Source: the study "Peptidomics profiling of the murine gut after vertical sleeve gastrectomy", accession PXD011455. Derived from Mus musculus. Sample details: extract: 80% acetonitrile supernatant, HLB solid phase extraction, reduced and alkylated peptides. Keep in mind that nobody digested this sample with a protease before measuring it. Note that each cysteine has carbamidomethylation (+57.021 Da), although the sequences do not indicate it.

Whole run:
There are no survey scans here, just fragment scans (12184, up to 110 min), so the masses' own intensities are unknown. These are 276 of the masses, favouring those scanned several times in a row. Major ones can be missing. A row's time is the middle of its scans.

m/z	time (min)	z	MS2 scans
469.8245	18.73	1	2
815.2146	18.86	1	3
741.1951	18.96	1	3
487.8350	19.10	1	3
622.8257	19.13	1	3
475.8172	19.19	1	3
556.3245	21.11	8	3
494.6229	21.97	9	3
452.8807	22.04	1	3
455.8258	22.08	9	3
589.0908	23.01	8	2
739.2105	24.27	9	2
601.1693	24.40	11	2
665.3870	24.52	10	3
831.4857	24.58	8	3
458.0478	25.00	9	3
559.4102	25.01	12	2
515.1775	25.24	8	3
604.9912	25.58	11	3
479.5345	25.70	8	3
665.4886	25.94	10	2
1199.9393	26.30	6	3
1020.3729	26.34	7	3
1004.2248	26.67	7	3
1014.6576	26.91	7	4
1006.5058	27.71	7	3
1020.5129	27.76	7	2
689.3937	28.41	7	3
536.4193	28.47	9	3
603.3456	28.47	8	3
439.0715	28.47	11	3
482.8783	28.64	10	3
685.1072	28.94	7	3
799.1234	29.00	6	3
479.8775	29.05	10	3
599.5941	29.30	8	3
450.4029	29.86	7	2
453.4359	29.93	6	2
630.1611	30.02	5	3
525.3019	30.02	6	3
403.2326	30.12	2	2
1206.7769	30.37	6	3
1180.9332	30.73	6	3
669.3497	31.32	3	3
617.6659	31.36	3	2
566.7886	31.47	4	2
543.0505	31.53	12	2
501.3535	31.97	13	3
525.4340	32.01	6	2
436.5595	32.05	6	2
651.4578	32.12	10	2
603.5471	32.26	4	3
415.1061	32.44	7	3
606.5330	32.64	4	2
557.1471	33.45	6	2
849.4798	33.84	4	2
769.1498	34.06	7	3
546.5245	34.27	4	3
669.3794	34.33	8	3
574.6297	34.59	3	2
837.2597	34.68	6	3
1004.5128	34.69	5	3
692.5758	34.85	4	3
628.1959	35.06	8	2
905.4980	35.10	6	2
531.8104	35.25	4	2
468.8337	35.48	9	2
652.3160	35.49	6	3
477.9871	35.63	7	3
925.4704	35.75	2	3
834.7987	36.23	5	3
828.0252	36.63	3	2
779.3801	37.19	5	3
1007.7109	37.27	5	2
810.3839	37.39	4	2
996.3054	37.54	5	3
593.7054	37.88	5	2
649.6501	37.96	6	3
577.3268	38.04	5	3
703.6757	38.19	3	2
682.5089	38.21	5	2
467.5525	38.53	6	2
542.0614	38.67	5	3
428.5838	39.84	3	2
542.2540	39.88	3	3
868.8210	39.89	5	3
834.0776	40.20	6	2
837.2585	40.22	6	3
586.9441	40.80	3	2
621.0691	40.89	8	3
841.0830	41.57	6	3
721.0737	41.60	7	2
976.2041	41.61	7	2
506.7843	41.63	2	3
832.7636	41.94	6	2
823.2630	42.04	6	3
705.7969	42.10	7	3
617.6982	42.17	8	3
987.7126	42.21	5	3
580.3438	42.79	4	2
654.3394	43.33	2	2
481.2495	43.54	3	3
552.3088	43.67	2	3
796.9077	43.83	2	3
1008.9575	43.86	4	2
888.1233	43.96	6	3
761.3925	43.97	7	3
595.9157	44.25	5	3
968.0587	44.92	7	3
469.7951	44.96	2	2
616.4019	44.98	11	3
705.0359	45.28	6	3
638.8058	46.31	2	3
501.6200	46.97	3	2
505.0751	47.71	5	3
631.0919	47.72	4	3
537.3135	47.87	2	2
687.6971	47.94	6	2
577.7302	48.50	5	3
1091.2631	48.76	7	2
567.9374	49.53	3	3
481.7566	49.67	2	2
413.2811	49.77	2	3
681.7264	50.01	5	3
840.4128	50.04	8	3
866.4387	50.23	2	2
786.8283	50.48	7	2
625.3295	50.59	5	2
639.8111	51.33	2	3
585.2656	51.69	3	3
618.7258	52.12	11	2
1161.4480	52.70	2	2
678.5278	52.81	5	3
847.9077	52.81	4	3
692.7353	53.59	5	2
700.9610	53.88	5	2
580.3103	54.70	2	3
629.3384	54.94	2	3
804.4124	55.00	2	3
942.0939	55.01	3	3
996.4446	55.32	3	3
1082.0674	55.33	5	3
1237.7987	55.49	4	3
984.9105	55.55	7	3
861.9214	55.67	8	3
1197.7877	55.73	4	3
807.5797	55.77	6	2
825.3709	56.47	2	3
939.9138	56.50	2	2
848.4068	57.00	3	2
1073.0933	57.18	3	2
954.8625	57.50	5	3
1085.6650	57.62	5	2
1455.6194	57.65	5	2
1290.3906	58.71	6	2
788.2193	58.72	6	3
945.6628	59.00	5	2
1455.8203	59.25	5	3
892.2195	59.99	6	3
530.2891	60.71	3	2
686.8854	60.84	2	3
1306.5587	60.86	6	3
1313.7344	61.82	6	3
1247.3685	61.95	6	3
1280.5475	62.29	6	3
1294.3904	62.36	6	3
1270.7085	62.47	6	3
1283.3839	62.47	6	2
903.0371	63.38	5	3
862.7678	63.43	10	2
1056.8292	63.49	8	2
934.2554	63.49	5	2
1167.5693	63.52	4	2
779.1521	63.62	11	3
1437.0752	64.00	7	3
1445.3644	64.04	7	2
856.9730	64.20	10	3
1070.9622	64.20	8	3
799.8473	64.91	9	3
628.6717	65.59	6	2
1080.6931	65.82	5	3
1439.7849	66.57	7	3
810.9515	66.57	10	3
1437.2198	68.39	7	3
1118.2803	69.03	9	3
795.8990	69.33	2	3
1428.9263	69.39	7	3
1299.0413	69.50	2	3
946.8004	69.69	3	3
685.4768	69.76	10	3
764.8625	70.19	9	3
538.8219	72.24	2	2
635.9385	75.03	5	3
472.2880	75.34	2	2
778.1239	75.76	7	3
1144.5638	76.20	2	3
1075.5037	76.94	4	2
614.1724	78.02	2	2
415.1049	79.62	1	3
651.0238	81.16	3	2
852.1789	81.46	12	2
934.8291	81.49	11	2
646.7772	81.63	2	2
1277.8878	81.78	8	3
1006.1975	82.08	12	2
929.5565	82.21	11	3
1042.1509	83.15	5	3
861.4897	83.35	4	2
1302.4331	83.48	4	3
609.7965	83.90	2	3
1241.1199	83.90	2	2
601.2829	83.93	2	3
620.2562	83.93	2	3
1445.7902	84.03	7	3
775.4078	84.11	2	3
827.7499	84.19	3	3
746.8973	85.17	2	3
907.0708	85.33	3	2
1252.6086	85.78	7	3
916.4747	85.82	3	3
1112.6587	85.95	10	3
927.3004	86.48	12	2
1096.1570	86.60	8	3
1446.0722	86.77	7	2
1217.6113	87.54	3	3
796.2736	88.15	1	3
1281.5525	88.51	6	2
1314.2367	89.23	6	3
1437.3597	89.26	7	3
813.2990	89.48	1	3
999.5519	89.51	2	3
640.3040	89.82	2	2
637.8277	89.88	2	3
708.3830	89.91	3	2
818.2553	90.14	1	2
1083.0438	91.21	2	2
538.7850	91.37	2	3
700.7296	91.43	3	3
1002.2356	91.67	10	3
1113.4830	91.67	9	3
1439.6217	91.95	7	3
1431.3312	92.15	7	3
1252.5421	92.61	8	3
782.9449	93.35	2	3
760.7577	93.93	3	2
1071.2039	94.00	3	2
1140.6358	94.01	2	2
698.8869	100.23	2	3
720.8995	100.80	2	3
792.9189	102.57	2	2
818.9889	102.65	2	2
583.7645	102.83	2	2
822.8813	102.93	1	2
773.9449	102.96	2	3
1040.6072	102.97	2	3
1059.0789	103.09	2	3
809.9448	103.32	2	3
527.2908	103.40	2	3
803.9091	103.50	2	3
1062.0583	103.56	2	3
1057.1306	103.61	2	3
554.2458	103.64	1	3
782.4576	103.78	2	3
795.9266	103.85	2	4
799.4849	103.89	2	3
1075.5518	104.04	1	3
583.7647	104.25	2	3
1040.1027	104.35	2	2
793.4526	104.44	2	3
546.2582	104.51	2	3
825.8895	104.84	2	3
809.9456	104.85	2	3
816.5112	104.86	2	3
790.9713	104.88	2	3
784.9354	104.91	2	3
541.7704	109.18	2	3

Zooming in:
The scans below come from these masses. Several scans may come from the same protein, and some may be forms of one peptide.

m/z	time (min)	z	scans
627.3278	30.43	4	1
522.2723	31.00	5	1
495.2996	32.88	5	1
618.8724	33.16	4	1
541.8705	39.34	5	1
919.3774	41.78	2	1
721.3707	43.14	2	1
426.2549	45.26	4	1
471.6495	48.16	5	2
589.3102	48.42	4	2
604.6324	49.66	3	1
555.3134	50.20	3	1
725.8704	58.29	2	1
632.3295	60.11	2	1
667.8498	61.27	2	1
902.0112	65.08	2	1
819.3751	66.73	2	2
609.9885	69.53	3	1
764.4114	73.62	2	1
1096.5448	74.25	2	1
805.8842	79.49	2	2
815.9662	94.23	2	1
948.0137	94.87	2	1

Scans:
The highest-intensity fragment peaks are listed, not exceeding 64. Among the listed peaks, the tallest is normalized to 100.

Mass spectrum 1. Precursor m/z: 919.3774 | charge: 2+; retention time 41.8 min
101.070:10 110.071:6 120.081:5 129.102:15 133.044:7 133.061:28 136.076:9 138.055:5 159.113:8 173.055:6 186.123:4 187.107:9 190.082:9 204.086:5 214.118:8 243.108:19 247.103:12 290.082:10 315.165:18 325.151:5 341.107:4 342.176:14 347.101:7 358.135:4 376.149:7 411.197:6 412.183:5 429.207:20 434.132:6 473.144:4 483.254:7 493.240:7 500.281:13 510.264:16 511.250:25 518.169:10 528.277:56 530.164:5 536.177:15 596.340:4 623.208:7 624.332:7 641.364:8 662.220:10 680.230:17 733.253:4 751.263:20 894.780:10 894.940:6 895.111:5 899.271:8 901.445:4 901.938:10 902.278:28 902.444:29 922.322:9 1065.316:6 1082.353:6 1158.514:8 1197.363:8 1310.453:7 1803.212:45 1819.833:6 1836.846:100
Assigned peaks: {"y1+": 133.061, "y2+": 190.082, "y3+": 247.103, "y4+": 376.149, "y5+": 536.177, "y6+": 623.208, "y7+": 680.230, "y8+": 751.263, "y10+": 922.322, "y11+": 1082.353, "b2+": 187.107, "b3+": 315.165, "b4+": 429.207, "b5+": 528.277, "b6+": 641.364, "b11+": 1158.514, "y2-NH3+": 173.055, "y4-H2O+": 358.135, "y5-H2O+": 518.169, "y7-H2O+": 662.220, "y8-H2O+": 733.253, "b4-H2O+": 411.197, "b4-NH3+": 412.183, "b5-H2O+": 510.264, "b5-NH3+": 511.250, "b6-NH3+": 624.332, "a2+": 159.113, "a5+": 500.281, "int(NV-CO)": 186.123, "int(NV)": 214.118, "int(QN)": 243.108, "int(CE)": 290.082, "int(VQN)": 342.176, "int(CEG)": 347.101, "int(GSCE)": 434.132, "imm(Q)": 101.070, "imm(C(cam))": 133.044}
First choice: SVQNVIDCGNAGSCEGGN [0.99]
Protein: Cathepsin Z (Ctsz, Q9WUU7)

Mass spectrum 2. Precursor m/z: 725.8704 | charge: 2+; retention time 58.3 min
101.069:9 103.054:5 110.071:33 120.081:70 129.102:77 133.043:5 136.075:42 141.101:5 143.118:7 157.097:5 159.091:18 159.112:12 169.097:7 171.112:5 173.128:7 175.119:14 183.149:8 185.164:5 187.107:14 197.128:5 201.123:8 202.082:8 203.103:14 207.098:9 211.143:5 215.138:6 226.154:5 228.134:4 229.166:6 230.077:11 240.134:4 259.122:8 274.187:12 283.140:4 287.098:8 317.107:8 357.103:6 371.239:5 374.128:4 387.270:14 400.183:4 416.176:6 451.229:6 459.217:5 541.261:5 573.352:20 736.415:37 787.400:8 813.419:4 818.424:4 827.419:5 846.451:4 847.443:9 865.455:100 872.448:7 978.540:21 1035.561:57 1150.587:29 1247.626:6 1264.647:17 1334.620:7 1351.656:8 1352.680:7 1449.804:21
Assigned peaks: {"y1+": 175.119, "y2+": 274.187, "y3+": 387.270, "y4+": 573.352, "y5+": 736.415, "y6+": 865.455, "y7+": 978.540, "y8+": 1035.561, "y9+": 1150.587, "y11+": 1351.656, "b2+": 187.107, "b4+": 416.176, "y6-H2O+": 847.443, "b2-H2O+": 169.097, "b3-H2O+": 283.140, "a2+": 159.112, "int(GI-CO)": 143.118, "int(GI)": 171.112, "int(SN)": 202.082, "int(ND)": 230.077, "int(NDG)": 287.098, "int(SND)": 317.107, "int(SNDG)": 374.128, "int(NDGI)": 400.183, "imm(Y)": 136.075, "imm(W)": 159.091}
First choice: VSNDGIEYWIVR [0.99]
Protein: Cathepsin Z (Ctsz, Q9WUU7)

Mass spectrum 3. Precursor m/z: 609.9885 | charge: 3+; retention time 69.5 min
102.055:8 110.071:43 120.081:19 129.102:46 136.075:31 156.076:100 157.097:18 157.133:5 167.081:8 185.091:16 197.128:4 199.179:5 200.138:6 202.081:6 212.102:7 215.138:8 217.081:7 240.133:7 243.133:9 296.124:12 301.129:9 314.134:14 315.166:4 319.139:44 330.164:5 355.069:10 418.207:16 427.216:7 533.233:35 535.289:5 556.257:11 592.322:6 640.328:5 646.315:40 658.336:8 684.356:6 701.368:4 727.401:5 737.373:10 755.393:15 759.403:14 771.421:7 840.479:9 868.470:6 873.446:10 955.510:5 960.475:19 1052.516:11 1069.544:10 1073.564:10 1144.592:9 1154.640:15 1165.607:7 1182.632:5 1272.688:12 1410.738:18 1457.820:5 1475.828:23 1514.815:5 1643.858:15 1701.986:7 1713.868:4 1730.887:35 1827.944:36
Assigned peaks: {"y1+": 156.076, "y2+": 319.139, "y3+": 418.207, "y4+": 533.233, "y5+": 646.315, "y6+": 759.403, "y7+": 873.446, "y8+": 960.475, "y9+": 1073.564, "y10+": 1144.592, "y11+": 1272.688, "y12++": 701.368, "y13+": 1514.815, "y14+": 1643.858, "y15+": 1730.887, "b2+": 185.091, "b3+": 314.134, "b4+": 427.216, "b5+": 556.257, "b6+": 684.356, "b7+": 755.393, "b8+": 868.470, "b9+": 955.510, "b10+": 1069.544, "b11+": 1182.632, "b13+": 1410.738, "y2-H2O+": 301.129, "y15-NH3+": 1713.868, "b2-H2O+": 167.081, "b3-H2O+": 296.124, "b7-H2O+": 737.373, "b10-NH3+": 1052.516, "b11-NH3+": 1165.607, "a2+": 157.097, "a7+": 727.401, "a8+": 840.479, "a11+": 1154.640, "precursor+": 1827.944, "int(KA)": 200.138, "int(SN)": 202.081, "int(EL-CO)": 215.138, "int(SE)": 217.081, "int(EL)": 243.133, "int(LSN)": 315.166, "int(SEL)": 330.164, "imm(E)": 102.055, "imm(H)": 110.071, "imm(Y)": 136.075}
First choice: PSELEKALSNLIDVYH [0.99]
Protein: Protein S100-A8 (S100a8, P27005)

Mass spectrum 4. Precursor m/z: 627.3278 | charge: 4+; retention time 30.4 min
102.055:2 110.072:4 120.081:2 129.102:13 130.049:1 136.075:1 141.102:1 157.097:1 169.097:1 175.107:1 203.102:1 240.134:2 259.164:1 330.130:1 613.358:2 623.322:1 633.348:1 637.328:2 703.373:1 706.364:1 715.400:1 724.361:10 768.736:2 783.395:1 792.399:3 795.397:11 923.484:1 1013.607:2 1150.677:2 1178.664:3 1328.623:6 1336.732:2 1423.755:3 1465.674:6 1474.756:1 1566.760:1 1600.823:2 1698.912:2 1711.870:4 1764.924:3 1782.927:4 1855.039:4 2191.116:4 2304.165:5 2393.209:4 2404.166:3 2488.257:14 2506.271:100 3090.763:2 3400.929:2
Assigned peaks: {"y5+": 637.328, "y6+": 724.361, "y7+": 795.397, "y8+": 923.484, "y12+": 1328.623, "y13+": 1465.674, "y19+": 2191.116, "y20+": 2304.165, "y20+++": 768.736, "b2+": 203.102, "b6+": 715.400, "b10+": 1178.664, "b11++": 633.348, "b12+": 1336.732, "b13+": 1423.755, "b14++": 792.399, "b15+": 1711.870, "b16+": 1782.927, "y6-H2O+": 706.364, "b13-H2O++": 703.373, "b14-NH3+": 1566.760, "b14-H2O++": 783.395, "b16-H2O+": 1764.924, "a2+": 175.107, "precursor+": 2506.271, "imm(E)": 102.055, "imm(H)": 110.072, "imm(Y)": 136.075}
First choice: TTLKRDLNVHSASCKASYRGEL [0.99]
Protein: Chitinase-like protein 4 (Chil4, Q91Z98)

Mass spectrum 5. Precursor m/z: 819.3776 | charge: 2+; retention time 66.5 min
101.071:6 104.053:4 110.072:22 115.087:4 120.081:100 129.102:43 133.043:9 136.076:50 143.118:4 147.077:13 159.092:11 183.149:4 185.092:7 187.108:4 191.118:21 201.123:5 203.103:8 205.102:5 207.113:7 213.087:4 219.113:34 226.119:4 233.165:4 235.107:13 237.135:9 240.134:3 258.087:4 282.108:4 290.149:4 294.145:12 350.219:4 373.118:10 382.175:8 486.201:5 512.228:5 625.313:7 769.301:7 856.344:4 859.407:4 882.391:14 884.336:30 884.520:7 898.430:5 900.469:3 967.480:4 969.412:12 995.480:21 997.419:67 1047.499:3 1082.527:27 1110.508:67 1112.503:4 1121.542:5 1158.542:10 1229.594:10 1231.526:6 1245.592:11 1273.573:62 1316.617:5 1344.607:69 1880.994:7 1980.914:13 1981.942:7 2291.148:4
Assigned peaks: {"y2+": 147.077, "y3+": 294.145, "b2+": 213.087, "b3+": 373.118, "b4+": 486.201, "b7+": 884.336, "b8+": 997.419, "b9+": 1110.508, "b10+": 1273.573, "b11+": 1344.607, "a2+": 185.092, "a7+": 856.344, "a11+": 1316.617, "int(AF-CO)": 191.118, "int(YA-CO)": 207.113, "int(AF)": 219.113, "int(YA)": 235.107, "int(AFA)": 290.149, "int(YAF)": 382.175, "int(LCTH)": 512.228, "imm(H)": 110.072, "imm(F)": 120.081, "imm(C(cam))": 133.043, "imm(Y)": 136.076}
First choice: DPCLCTHLIYAFAG [0.99]
Protein: Chitinase-like protein 4 (Chil4, Q91Z98) (or a close relative)

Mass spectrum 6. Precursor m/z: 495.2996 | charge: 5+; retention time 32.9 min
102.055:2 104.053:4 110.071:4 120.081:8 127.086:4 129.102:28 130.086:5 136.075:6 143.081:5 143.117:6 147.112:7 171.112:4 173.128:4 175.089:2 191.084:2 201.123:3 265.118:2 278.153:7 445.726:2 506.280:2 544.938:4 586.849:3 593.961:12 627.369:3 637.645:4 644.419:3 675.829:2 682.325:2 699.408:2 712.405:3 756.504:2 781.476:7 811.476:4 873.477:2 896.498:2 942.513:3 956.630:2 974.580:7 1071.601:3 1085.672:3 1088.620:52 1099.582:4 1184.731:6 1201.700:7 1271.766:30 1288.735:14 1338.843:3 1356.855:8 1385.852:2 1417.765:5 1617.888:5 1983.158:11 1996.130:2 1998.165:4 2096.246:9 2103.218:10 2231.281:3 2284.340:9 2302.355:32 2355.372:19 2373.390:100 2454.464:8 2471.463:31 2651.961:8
Assigned peaks: {"y1+": 147.112, "y2+": 278.153, "y8+": 974.580, "y9+": 1088.620, "y10+": 1201.700, "y11+": 1288.735, "y12+": 1417.765, "y14+": 1617.888, "y18+": 2103.218, "y20+": 2302.355, "y21+": 2373.390, "b2+": 171.112, "b11+": 1184.731, "b12+": 1271.766, "b18+": 1983.158, "b19+": 2096.246, "y1-H2O+": 129.102, "y1-NH3+": 130.086, "y9-NH3+": 1071.601, "y20-H2O+": 2284.340, "y21-H2O+": 2355.372, "a2+": 143.117, "int(AA)": 143.081, "int(SL-CO)": 173.128, "int(SL)": 201.123, "imm(E)": 102.055, "imm(M)": 104.053}
First choice: VAAKKTKKSLESINSRLQLVMK [0.99]
Protein: Large ribosomal subunit protein eL30 (Rpl30, P62889)

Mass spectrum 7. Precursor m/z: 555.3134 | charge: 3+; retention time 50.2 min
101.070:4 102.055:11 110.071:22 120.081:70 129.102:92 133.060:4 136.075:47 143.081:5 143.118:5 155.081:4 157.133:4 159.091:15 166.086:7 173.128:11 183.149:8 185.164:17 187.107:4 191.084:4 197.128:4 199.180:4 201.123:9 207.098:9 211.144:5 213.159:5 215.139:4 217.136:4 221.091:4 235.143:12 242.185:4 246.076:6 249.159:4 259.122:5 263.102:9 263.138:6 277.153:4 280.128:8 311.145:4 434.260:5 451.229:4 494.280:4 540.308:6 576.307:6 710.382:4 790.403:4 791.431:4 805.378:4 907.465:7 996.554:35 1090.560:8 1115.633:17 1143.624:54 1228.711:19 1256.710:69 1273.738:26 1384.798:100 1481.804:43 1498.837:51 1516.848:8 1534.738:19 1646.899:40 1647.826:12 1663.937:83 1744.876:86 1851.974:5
Assigned peaks: {"y1+": 166.086, "y2+": 280.128, "b8++": 434.260, "b9+": 996.554, "b10+": 1143.624, "b11+": 1256.710, "b12+": 1384.798, "b13+": 1498.837, "y2-NH3+": 263.102, "y12-NH3++": 710.382, "b13-NH3+": 1481.804, "a10+": 1115.633, "a11+": 1228.711, "imm(E)": 102.055, "imm(F)": 120.081}
First choice: ARARIVAEEFLKNF [0.90]
Protein: Actin-related protein 2/3 complex subunit 4 (Arpc4, P59999)

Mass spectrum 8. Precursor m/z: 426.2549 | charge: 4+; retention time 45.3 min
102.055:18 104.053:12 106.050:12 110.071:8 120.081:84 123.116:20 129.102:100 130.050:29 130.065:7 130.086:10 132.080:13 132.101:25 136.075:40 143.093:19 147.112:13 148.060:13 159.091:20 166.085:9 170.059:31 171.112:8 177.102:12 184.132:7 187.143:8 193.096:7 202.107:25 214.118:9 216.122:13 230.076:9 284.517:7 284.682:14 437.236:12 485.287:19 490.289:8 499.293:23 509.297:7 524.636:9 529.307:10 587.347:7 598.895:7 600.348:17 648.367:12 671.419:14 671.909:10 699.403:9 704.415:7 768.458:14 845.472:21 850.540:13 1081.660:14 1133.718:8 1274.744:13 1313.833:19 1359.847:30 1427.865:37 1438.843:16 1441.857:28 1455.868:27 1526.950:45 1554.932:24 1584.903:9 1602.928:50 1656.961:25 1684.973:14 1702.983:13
Assigned peaks: {"y1+": 148.060, "y5+": 587.347, "y10++": 598.895, "y11+": 1359.847, "y13+": 1602.928, "b2+": 214.118, "b12+": 1441.857, "b13+": 1554.932, "y1-H2O+": 130.050, "y11-H2O++": 671.419, "y11-NH3++": 671.909, "y13-H2O+": 1584.903, "a13+": 1526.950, "imm(E)": 102.055, "imm(Y)": 136.075}
First choice: VNEYKRIVLLRGLE [0.95]
Protein: Interferon-activable protein 204 (Ifi204, P0DOV2) (or a close relative)

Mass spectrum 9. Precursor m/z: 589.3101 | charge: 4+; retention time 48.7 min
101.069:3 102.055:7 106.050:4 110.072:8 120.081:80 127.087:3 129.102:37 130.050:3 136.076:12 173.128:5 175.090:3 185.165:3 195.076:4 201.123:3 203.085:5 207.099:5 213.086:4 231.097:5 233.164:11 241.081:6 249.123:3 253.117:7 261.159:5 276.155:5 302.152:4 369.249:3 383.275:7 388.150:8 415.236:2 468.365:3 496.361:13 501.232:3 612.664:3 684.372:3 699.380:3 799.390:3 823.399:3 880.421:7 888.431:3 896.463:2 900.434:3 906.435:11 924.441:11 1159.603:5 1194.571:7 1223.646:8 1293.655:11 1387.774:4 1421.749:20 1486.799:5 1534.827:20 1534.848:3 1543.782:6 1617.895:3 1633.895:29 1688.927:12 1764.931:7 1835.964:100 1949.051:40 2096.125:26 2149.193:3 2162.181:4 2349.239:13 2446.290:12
Assigned peaks: {"y2+": 276.155, "y7+": 880.421, "y11+": 1194.571, "y12+": 1293.655, "y13+": 1421.749, "y14+": 1534.827, "y15+": 1633.895, "y16+": 1764.931, "y17+": 1835.964, "y17+++": 612.664, "y18+": 1949.051, "y19+": 2096.125, "y19+++": 699.380, "b13+": 1387.774, "y1-H2O+": 130.050, "b2-H2O+": 241.081, "b3-H2O+": 388.150, "b4-H2O+": 501.232, "a1+": 102.055, "a2+": 231.097, "int(AM-CO)": 175.090, "int(AM)": 203.085, "int(FL-CO)": 233.164, "int(FL)": 261.159, "int(AMV)": 302.152, "int(LAMV)": 415.236, "imm(H)": 110.072, "imm(F)": 120.081}
First choice: EEFLAMVIKVGVASHKDSHKE [0.99]
Protein: Protein S100-A8 (S100a8, P27005)

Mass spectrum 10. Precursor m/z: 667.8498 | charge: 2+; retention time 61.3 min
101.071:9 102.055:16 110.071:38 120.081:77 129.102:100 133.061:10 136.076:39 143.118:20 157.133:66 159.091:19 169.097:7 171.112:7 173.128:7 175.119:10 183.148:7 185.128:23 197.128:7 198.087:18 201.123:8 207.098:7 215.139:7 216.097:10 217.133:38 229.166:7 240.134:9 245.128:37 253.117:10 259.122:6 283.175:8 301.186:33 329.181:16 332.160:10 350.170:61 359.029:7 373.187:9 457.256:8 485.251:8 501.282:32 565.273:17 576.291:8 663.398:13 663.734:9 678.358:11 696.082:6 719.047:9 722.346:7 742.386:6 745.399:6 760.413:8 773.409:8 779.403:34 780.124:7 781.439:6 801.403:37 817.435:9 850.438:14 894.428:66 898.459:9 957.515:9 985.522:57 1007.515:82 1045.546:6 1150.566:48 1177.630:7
Assigned peaks: {"y2+": 253.117, "y3+": 350.170, "y7+": 722.346, "y8+": 850.438, "y11+": 1150.566, "b2+": 185.128, "b5+": 485.251, "b7+": 760.413, "b8+": 817.435, "b10+": 985.522, "y3-H2O+": 332.160, "a2+": 157.133, "a5+": 457.256, "int(FGPA)": 373.187, "imm(F)": 120.081, "imm(W)": 159.091}
First choice: AIGGWKFGPAPFS [0.99]
Protein: Chitinase-like protein 4 (Chil4, Q91Z98) (or a close relative)
Likely co-fragmented peptide: ASGIIDTLFQDR/2 at m/z 668.35, with y1+ 175.119, b3+ 216.097, b4+ 329.181, y4+ 565.273, y5+ 678.358, y6+ 779.403, y7+ 894.428, y8+ 1007.515

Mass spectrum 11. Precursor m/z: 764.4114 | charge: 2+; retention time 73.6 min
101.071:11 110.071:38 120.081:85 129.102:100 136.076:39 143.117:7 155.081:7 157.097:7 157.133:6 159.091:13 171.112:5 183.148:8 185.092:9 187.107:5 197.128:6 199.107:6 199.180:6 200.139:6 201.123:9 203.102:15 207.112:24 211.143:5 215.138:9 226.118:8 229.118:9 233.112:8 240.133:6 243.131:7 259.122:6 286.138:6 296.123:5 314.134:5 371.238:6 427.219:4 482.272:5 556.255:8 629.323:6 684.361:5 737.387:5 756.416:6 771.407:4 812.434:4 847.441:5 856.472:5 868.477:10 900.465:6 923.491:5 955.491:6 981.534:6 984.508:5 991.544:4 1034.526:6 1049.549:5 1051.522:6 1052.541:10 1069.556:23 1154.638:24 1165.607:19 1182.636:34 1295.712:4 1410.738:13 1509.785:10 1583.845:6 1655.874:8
Compared with scan 3, the neutral mass is about 300.14 Da lighter. Recurring here: scan 3's b4+, b5+, b6+, b8+, b9+, b10+, b11+ and b13+.
Assigned peaks: {"y2+": 233.112, "b2+": 185.092, "b3+": 314.134, "b4+": 427.219, "b5+": 556.255, "b6+": 684.361, "b8+": 868.477, "b9+": 955.491, "b10+": 1069.556, "b11+": 1182.636, "b12+": 1295.712, "b13+": 1410.738, "y7-NH3+": 756.416, "b3-H2O+": 296.123, "b7-H2O+": 737.387, "b10-H2O+": 1051.522, "b10-NH3+": 1052.541, "b11-NH3+": 1165.607, "a2+": 157.097, "a3+": 286.138, "a11+": 1154.638}
First choice: PSELEKALSNLIDV [0.90]
Protein: Protein S100-A8 (S100a8, P27005)

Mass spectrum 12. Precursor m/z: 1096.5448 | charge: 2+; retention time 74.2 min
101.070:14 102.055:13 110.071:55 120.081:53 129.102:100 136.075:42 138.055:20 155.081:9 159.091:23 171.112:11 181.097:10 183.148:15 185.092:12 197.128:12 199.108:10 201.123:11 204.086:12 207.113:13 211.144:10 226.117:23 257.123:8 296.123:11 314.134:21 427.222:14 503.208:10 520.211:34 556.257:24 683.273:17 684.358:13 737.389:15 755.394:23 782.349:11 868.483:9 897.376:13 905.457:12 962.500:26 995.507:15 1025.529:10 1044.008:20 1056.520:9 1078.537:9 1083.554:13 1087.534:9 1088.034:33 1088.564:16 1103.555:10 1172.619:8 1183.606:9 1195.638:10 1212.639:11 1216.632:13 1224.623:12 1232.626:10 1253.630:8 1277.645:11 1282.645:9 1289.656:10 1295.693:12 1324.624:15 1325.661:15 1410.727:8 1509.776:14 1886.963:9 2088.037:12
Relative to scan 3, this peptide measures about 364.13 Da heavier. Shared peaks include that scan's b2+, b3+, b4+, b5+, b6+, b7+, b8+ and b13+. Shifted by that mass: scan 3's y1+ to 520.211 (y4+ here), y2+ to 683.273 (y5+ here), y3+ to 782.349 (y6+ here), y4+ to 897.376 (y7+ here), y8+ to 1324.624 (y11+ here).
Assigned peaks: {"y4+": 520.211, "y5+": 683.273, "y6+": 782.349, "y7+": 897.376, "y11+": 1324.624, "b2+": 185.092, "b3+": 314.134, "b4+": 427.222, "b5+": 556.257, "b6+": 684.358, "b7+": 755.394, "b8+": 868.483, "b13+": 1410.727, "b16++": 905.457, "b17++": 962.500, "b18++": 1044.008, "y17-H2O++": 995.507, "b3-H2O+": 296.123, "b7-H2O+": 737.389, "precursor-H2O++": 1087.534, "precursor-NH3++": 1088.034, "int(LS)": 201.123, "imm(E)": 102.055, "imm(H)": 110.071, "imm(Y)": 136.075}
First choice: PSELEKALSNLIDVYHNYS [0.99]
Protein: Protein S100-A8 (S100a8, P27005)

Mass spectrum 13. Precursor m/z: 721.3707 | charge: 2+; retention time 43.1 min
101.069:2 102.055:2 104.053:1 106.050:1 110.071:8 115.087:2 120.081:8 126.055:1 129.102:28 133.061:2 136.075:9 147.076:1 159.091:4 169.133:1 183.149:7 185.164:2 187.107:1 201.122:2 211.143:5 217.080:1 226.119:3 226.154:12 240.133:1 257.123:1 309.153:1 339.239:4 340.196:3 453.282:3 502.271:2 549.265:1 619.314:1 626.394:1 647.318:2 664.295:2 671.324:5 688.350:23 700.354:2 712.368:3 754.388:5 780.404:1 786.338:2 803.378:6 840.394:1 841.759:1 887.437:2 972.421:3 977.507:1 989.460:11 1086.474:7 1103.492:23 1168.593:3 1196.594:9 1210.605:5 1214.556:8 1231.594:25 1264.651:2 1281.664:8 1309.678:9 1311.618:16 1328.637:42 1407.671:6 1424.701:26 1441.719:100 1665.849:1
Assigned peaks: {"y1+": 133.061, "y4+": 502.271, "y5+": 688.350, "y6+": 803.378, "y7+": 989.460, "y8+": 1103.492, "y9+": 1231.594, "y10+": 1328.637, "b2+": 211.143, "b3+": 339.239, "b4+": 453.282, "b6+": 754.388, "b9+": 1210.605, "b10+": 1309.678, "y5-NH3+": 671.324, "y7-NH3+": 972.421, "y8-NH3+": 1086.474, "y9-NH3+": 1214.556, "y10-NH3+": 1311.618, "a2+": 183.149, "precursor-H2O++": 712.368, "int(PK)": 226.154, "int(PKN)": 340.196, "imm(W)": 159.091}
First choice: LPKNWDWRNVN [0.99]
Protein: Cathepsin Z (Ctsz, Q9WUU7)

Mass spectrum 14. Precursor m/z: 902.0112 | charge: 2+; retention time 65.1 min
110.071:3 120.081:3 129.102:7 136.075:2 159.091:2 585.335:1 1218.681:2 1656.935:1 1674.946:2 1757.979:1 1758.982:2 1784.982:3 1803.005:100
Assigned peaks: {"y11+": 1218.681, "b5+": 585.335, "b15+": 1656.935, "precursor+": 1803.005, "imm(Y)": 136.075}
First choice: [Acetyl]-TATLRPYLSAVRATLQ [0.60]
Protein: Actin-related protein 2/3 complex subunit 4 (Arpc4, P59999), if the peptide is right

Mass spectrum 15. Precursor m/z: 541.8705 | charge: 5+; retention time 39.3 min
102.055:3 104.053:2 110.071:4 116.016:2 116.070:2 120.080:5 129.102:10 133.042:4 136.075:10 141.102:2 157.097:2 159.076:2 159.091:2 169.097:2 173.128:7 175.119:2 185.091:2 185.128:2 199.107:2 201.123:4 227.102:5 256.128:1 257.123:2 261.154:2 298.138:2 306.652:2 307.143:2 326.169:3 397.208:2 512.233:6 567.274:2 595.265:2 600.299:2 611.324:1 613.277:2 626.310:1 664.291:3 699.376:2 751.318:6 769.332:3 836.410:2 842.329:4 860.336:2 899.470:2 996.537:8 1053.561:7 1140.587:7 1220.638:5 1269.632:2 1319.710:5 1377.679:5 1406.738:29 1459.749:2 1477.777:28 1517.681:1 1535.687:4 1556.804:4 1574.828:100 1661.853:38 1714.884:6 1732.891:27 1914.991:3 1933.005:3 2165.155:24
Assigned peaks: {"y1+": 175.119, "y9+": 1220.638, "y10+": 1319.710, "y11+": 1406.738, "y12+": 1477.777, "y13+": 1574.828, "y14+": 1661.853, "y15+": 1732.891, "y17+": 1933.005, "b2+": 227.102, "b3+": 326.169, "b4+": 397.208, "b5+": 512.233, "b6+": 613.277, "b8+": 860.336, "y12-H2O+": 1459.749, "y13-H2O+": 1556.804, "y15-H2O+": 1714.884, "y17-H2O+": 1914.991, "b6-H2O+": 595.265, "b8-H2O+": 842.329, "a2+": 199.107, "int(PA-CO)": 141.102, "int(SP-CO)": 157.097, "int(AS)": 159.076, "int(PA)": 169.097, "int(SL-CO)": 173.128, "int(SP)": 185.091, "int(LA)": 185.128, "int(SL)": 201.123, "int(ASP)": 256.128, "imm(E)": 102.055, "imm(H)": 110.071, "imm(C(cam))": 133.042}
First choice: PEVADTCSLASPASVCRTQHLHLR [0.99]
Protein: Leukotriene A-4 hydrolase (Lta4h, P24527)
Likely co-fragmented peptide: QQMWISKQEYDESGPSIVHRKC/5 at m/z 542.06, with b2+ 257.123, y2+ 307.143, y4+ 600.299, y8+ 996.537, y9+ 1053.561, y10+ 1140.587, y11+ 1269.632

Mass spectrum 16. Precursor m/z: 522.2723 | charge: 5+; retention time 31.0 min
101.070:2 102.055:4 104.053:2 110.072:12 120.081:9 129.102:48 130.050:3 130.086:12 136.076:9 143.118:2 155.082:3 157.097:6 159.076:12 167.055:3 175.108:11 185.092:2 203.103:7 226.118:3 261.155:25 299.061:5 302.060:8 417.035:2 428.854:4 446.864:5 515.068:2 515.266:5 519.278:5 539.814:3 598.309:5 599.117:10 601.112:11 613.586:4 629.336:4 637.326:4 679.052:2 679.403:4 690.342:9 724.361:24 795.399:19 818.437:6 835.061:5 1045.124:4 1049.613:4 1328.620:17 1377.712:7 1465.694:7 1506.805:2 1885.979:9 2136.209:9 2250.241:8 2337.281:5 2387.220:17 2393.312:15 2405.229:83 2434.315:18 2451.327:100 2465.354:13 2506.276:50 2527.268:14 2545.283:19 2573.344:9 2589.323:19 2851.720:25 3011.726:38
Relative to scan 4, this peptide measures about 101.04 Da heavier. Recurring here: that scan's b2+, y5+, y6+, y7+, y12+ and y13+. Shifted by that mass: scan 4's y20+ to 2405.229 (y21+ here).
Assigned peaks: {"y5+": 637.326, "y6+": 724.361, "y7+": 795.399, "y12+": 1328.620, "y13+": 1465.694, "y21+": 2405.229, "y22+": 2506.276, "b2+": 203.103, "y21-H2O+": 2387.220, "b2-H2O+": 185.092, "b14-H2O+": 1506.805, "a2+": 175.108, "imm(E)": 102.055, "imm(H)": 110.072, "imm(Y)": 136.076}
First choice: TTTLKRDLNVHSASCKASYRGEL [0.90]
Protein: Chitinase-like protein 4 (Chil4, Q91Z98)

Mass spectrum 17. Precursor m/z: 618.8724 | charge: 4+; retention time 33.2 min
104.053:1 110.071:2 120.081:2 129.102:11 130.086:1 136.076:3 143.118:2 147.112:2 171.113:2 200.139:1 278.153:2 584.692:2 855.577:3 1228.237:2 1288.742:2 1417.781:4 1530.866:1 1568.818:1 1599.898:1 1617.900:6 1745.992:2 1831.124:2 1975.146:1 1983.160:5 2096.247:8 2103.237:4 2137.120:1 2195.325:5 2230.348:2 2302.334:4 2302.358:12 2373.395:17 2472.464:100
The same neutral mass as scan 6, at another charge and at about the same time. The peaks in common include scan 6's y1+, y2+, y11+, y12+, y14+, y18+, y20+ and y21+.
Assigned peaks: {"y1+": 147.112, "y2+": 278.153, "y11+": 1288.742, "y12+": 1417.781, "y13+": 1530.866, "y14+": 1617.900, "y15+": 1745.992, "y17+": 1975.146, "y18+": 2103.237, "y20+": 2302.358, "y21+": 2373.395, "b2+": 171.113, "b8+": 855.577, "b18+": 1983.160, "b19+": 2096.247, "b20+": 2195.325, "y1-H2O+": 129.102, "y1-NH3+": 130.086, "y14-H2O+": 1599.898, "a2+": 143.118, "precursor+": 2472.464, "imm(M)": 104.053}
First choice: VAAKKTKKSLESINSRLQLVMK [0.99]
Protein: Large ribosomal subunit protein eL30 (Rpl30, P62889)

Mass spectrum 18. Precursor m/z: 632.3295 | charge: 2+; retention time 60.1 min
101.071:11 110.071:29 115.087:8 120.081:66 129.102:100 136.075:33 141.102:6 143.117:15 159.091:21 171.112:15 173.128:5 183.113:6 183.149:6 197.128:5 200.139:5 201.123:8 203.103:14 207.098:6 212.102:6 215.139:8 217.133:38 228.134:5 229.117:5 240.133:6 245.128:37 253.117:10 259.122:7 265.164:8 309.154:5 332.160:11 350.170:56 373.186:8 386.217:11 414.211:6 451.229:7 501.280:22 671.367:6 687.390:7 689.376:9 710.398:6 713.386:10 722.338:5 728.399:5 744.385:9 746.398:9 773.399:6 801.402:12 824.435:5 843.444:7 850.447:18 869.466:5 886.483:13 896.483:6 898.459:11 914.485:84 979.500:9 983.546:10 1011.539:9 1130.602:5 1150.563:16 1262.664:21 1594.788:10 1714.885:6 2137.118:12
Relative to scan 10, this peptide measures about 71.04 Da lighter. Shared peaks include that scan's y2+, y3+, y8+ and y11+. Moved by the same mass: that scan's b5+ to 414.211 (b4+ here), b7+ to 689.376 (b6+ here), b8+ to 746.398 (b7+ here), b10+ to 914.485 (b9+ here).
Assigned peaks: {"y2+": 253.117, "y3+": 350.170, "y8+": 850.447, "y11+": 1150.563, "b2+": 171.112, "b3+": 228.134, "b4+": 414.211, "b6+": 689.376, "b7+": 746.398, "b8+": 843.444, "b9+": 914.485, "b10+": 1011.539, "y3-H2O+": 332.160, "b6-H2O+": 671.367, "b9-H2O+": 896.483, "a2+": 143.117, "a3+": 200.139, "a4+": 386.217, "a10+": 983.546, "int(PF-CO)": 217.133, "int(PF)": 245.128, "int(FGPA)": 373.186, "imm(F)": 120.081, "imm(W)": 159.091}
First choice: IGGWKFGPAPFS [0.99]
Protein: Chitinase-like protein 4 (Chil4, Q91Z98) (or a close relative)

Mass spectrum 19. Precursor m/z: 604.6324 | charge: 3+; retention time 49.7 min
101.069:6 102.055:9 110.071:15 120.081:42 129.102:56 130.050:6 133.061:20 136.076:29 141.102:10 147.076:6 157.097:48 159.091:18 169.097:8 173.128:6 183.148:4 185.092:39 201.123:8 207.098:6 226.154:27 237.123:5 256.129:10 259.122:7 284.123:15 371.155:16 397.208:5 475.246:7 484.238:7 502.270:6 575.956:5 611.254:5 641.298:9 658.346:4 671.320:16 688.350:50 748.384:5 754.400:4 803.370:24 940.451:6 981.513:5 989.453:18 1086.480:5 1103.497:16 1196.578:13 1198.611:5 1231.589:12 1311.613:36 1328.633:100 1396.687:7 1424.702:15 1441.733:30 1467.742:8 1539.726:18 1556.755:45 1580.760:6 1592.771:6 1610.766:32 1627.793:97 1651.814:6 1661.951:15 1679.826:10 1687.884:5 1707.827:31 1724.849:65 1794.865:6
Compared with scan 13, the neutral mass is about 370.15 Da heavier. Recurring here: scan 13's y1+, y4+, y5+, y6+, y7+, y8+, y9+ and y10+. Shifted by that mass: that scan's b9+ to 1580.760 (b13+ here), b10+ to 1679.826 (b14+ here).
Assigned peaks: {"y1+": 133.061, "y4+": 502.270, "y5+": 688.350, "y6+": 803.370, "y7+": 989.453, "y8+": 1103.497, "y9+": 1231.589, "y10+": 1328.633, "y11+": 1441.733, "y12+": 1556.755, "y13+": 1627.793, "y14+": 1724.849, "b2+": 185.092, "b3+": 256.129, "b4+": 371.155, "b5+": 484.238, "b13+": 1580.760, "b14+": 1679.826, "y5-NH3+": 671.320, "y8-NH3+": 1086.480, "y10-NH3+": 1311.613, "y11-NH3+": 1424.702, "y12-NH3+": 1539.726, "y13-NH3+": 1610.766, "y14-NH3+": 1707.827, "a2+": 157.097, "int(PA-CO)": 141.102, "int(PA)": 169.097, "int(PK)": 226.154, "int(PAD)": 284.123, "int(PADL)": 397.208, "int(PKNWD)": 641.298, "imm(W)": 159.091}
First choice: SPADLPKNWDWRNVN [0.99]
Protein: Cathepsin Z (Ctsz, Q9WUU7)

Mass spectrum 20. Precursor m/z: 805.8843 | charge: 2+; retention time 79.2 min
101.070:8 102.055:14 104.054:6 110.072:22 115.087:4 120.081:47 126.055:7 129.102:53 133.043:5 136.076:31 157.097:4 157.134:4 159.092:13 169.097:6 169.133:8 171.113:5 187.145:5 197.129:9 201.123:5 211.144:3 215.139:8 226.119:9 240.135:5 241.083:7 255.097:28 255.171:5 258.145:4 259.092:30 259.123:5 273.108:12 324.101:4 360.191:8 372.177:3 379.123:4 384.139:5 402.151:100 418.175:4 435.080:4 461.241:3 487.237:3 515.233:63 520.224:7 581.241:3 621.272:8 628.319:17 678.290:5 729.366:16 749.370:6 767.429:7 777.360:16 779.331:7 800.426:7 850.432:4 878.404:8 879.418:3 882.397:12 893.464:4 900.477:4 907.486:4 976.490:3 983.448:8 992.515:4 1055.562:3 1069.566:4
Assigned peaks: {"y8+": 882.397, "y9+": 983.448, "b2+": 273.108, "b3+": 402.151, "b4+": 515.233, "b5+": 628.319, "b6+": 729.366, "b2-H2O+": 255.097, "b3-H2O+": 384.139, "a4+": 487.237, "int(GV-CO)": 129.102, "int(GV)": 157.097, "int(PV-CO)": 169.133, "int(IT-CO)": 187.145, "int(PV)": 197.129, "int(IT)": 215.139, "int(TGV-H2O)": 240.135, "int(EE-H2O)": 241.083, "int(TGV)": 258.145, "int(EE)": 259.092, "int(YC)": 324.101, "int(PVY)": 360.191, "int(EEL)": 372.177, "int(CTGV)": 418.175, "int(TPVY)": 461.241, "int(PVYC)": 520.224, "int(PVYCT)": 621.272, "int(PVYCTG)": 678.290, "imm(E)": 102.055, "imm(C(cam))": 133.043, "imm(Y)": 136.076}
First choice: [Acetyl]-TEELITPVYCTGVS [0.90]
Protein: Calpain-1 catalytic subunit (Capn1, O35350)

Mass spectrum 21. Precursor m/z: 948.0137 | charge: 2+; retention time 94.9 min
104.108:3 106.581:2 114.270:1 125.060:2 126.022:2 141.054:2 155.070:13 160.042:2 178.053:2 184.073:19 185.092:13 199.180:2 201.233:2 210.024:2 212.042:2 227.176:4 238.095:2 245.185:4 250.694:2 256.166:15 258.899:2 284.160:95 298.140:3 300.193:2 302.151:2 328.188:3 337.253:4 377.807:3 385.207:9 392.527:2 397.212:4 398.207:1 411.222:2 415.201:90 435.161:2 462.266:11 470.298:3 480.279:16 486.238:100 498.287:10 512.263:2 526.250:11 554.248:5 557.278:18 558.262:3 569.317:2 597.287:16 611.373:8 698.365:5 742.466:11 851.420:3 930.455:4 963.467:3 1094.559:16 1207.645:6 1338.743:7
Assigned peaks: {"y2+": 245.185, "y7+": 742.466, "y13+": 1338.743, "b2+": 185.092, "b3+": 284.160, "b4+": 415.201, "b5+": 486.238, "b6+": 557.278, "y2-H2O+": 227.176, "a3+": 256.166, "int(APE)": 298.140, "int(AVM)": 302.151, "int(PSSL)": 385.207, "int(PEAVE)": 526.250, "int(PEAVEA)": 597.287, "int(PSSLLL)": 611.373}
First choice: [Acetyl]-AAVMAAPEAVEAPSSLLLL [0.90]
Protein: Microtubule-associated protein 1S (Map1s, Q8C052)

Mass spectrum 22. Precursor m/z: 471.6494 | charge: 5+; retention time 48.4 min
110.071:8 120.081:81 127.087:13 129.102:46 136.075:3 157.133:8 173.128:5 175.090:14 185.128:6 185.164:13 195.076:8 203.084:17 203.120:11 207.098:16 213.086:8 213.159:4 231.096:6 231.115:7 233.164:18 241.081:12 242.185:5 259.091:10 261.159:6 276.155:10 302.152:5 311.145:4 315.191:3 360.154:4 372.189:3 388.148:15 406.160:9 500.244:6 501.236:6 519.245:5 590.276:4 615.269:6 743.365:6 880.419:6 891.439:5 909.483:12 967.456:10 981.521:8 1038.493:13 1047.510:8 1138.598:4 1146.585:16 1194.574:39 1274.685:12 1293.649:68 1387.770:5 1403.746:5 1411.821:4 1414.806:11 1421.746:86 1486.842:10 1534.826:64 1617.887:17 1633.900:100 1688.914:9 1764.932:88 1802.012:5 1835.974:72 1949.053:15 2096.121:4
Same neutral mass as scan 9, at another charge and at about the same time. Recurring here: that scan's y12+, y13+, y14+, y15+, y16+, y17+, y18+ and y19+.
Assigned peaks: {"y2+": 276.155, "y4+": 500.244, "y5+": 615.269, "y6+": 743.365, "y6++": 372.189, "y7+": 880.419, "y8+": 967.456, "y9+": 1038.493, "y11+": 1194.574, "y12+": 1293.649, "y13+": 1421.746, "y14+": 1534.826, "y15+": 1633.900, "y16+": 1764.932, "y17+": 1835.974, "y18+": 1949.053, "y19+": 2096.121, "b2+": 259.091, "b3+": 406.160, "b4+": 519.245, "b5+": 590.276, "b13+": 1387.770, "y13-H2O+": 1403.746, "y17-H2O++": 909.483, "b2-H2O+": 241.081, "b3-H2O+": 388.148, "b4-H2O+": 501.236, "a2+": 231.096, "int(LA-CO)": 157.133, "int(AM-CO)": 175.090, "int(LA)": 185.128, "int(VI-CO)": 185.164, "int(AM)": 203.084, "int(MV-CO)": 203.120, "int(VI)": 213.159, "int(MV)": 231.115, "int(FL-CO)": 233.164, "int(IK)": 242.185, "int(FL)": 261.159, "int(AMV)": 302.152, "imm(H)": 110.071, "imm(F)": 120.081}
First choice: EEFLAMVIKVGVASHKDSHKE [0.99]
Protein: Protein S100-A8 (S100a8, P27005)

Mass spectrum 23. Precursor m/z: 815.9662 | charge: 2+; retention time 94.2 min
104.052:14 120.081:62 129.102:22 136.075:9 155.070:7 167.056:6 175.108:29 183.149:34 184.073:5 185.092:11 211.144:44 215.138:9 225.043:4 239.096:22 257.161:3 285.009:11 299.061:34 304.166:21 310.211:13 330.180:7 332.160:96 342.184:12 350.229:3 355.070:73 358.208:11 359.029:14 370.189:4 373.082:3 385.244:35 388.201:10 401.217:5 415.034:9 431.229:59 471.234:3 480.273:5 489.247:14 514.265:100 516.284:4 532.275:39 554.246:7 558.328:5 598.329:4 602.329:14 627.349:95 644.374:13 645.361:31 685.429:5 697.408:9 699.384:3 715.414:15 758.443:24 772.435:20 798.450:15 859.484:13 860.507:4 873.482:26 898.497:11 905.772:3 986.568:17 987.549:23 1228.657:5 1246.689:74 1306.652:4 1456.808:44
Assigned peaks: {"y2+": 175.108, "y4+": 385.244, "y5+": 516.284, "y6+": 644.374, "y7+": 715.414, "y8+": 772.435, "y9+": 873.482, "y10+": 986.568, "b2+": 185.092, "b3+": 332.160, "b4+": 431.229, "b5+": 532.275, "b6+": 645.361, "b7+": 758.443, "b8+": 859.484, "b10+": 987.549, "b11++": 558.328, "b12+": 1246.689, "b14+": 1456.808, "b5-H2O+": 514.265, "b6-H2O+": 627.349, "b9-H2O+": 898.497, "a3+": 304.166, "int(PI-CO)": 183.149, "int(PI)": 211.144, "int(TL)": 215.138, "int(GAK)": 257.161, "int(PIV)": 310.211, "int(MPI)": 342.184, "int(TGAK)": 358.208, "int(GAKM)": 388.201, "imm(M)": 104.052, "imm(F)": 120.081}
First choice: [Acetyl]-AAFVTLLTGAKMPIVG [0.99]
Protein: aldose reductase (Akr1b10, Q8BIV6)

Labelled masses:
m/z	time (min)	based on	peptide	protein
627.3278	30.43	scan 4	TTLKRDLNVHSASCKASYRGEL	Chil4
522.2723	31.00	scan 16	TTTLKRDLNVHSASCKASYRGEL	Chil4
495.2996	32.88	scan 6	VAAKKTKKSLESINSRLQLVMK	Rpl30
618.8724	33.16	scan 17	VAAKKTKKSLESINSRLQLVMK	Rpl30
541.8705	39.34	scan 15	PEVADTCSLASPASVCRTQHLHLR	Lta4h
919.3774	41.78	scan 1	SVQNVIDCGNAGSCEGGN	Ctsz
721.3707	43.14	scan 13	LPKNWDWRNVN	Ctsz
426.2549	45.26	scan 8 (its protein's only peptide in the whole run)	VNEYKRIVLLRGLE	Ifi204 (or a close relative) (rests on one peptide)
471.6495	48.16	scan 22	EEFLAMVIKVGVASHKDSHKE	S100a8
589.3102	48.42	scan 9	EEFLAMVIKVGVASHKDSHKE	S100a8
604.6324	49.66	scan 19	SPADLPKNWDWRNVN	Ctsz
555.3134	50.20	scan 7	ARARIVAEEFLKNF	Arpc4
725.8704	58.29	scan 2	VSNDGIEYWIVR	Ctsz
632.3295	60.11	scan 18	IGGWKFGPAPFS	Chil4 (or a close relative)
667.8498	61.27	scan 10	AIGGWKFGPAPFS	Chil4 (or a close relative)
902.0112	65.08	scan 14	[Acetyl]-TATLRPYLSAVRATLQ (uncertain)	Arpc4, if the peptide is right
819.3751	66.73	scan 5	DPCLCTHLIYAFAG	Chil4 (or a close relative)
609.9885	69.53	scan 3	PSELEKALSNLIDVYH	S100a8
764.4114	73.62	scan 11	PSELEKALSNLIDV	S100a8
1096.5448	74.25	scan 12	PSELEKALSNLIDVYHNYS	S100a8
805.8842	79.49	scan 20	[Acetyl]-TEELITPVYCTGVS	Capn1
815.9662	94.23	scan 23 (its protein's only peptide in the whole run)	[Acetyl]-AAFVTLLTGAKMPIVG	Akr1b10 (rests on one peptide)
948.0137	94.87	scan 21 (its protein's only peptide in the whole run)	[Acetyl]-AAVMAAPEAVEAPSSLLLL	Map1s (rests on one peptide)

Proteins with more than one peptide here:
- Scans 1, 2, 13 and 19: 4 peptides of Cathepsin Z (Ctsz, Q9WUU7). These scans cover residues 60-74, 121-138 and 252-263 of its 306 residues.
- Scans 3, 9, 11, 12 and 22: 4 peptides of Protein S100-A8 (S100a8, P27005). These scans cover residues 2-20 and 69-89 of its 89 residues.
- Scans 4, 5, 10, 16 and 18: 5 peptides of Chitinase-like protein 4 (Chil4, Q91Z98). These scans cover residues 47-60, 95-107 and 380-402 of its 402 residues. 3 of the peptides could also come from a close relative.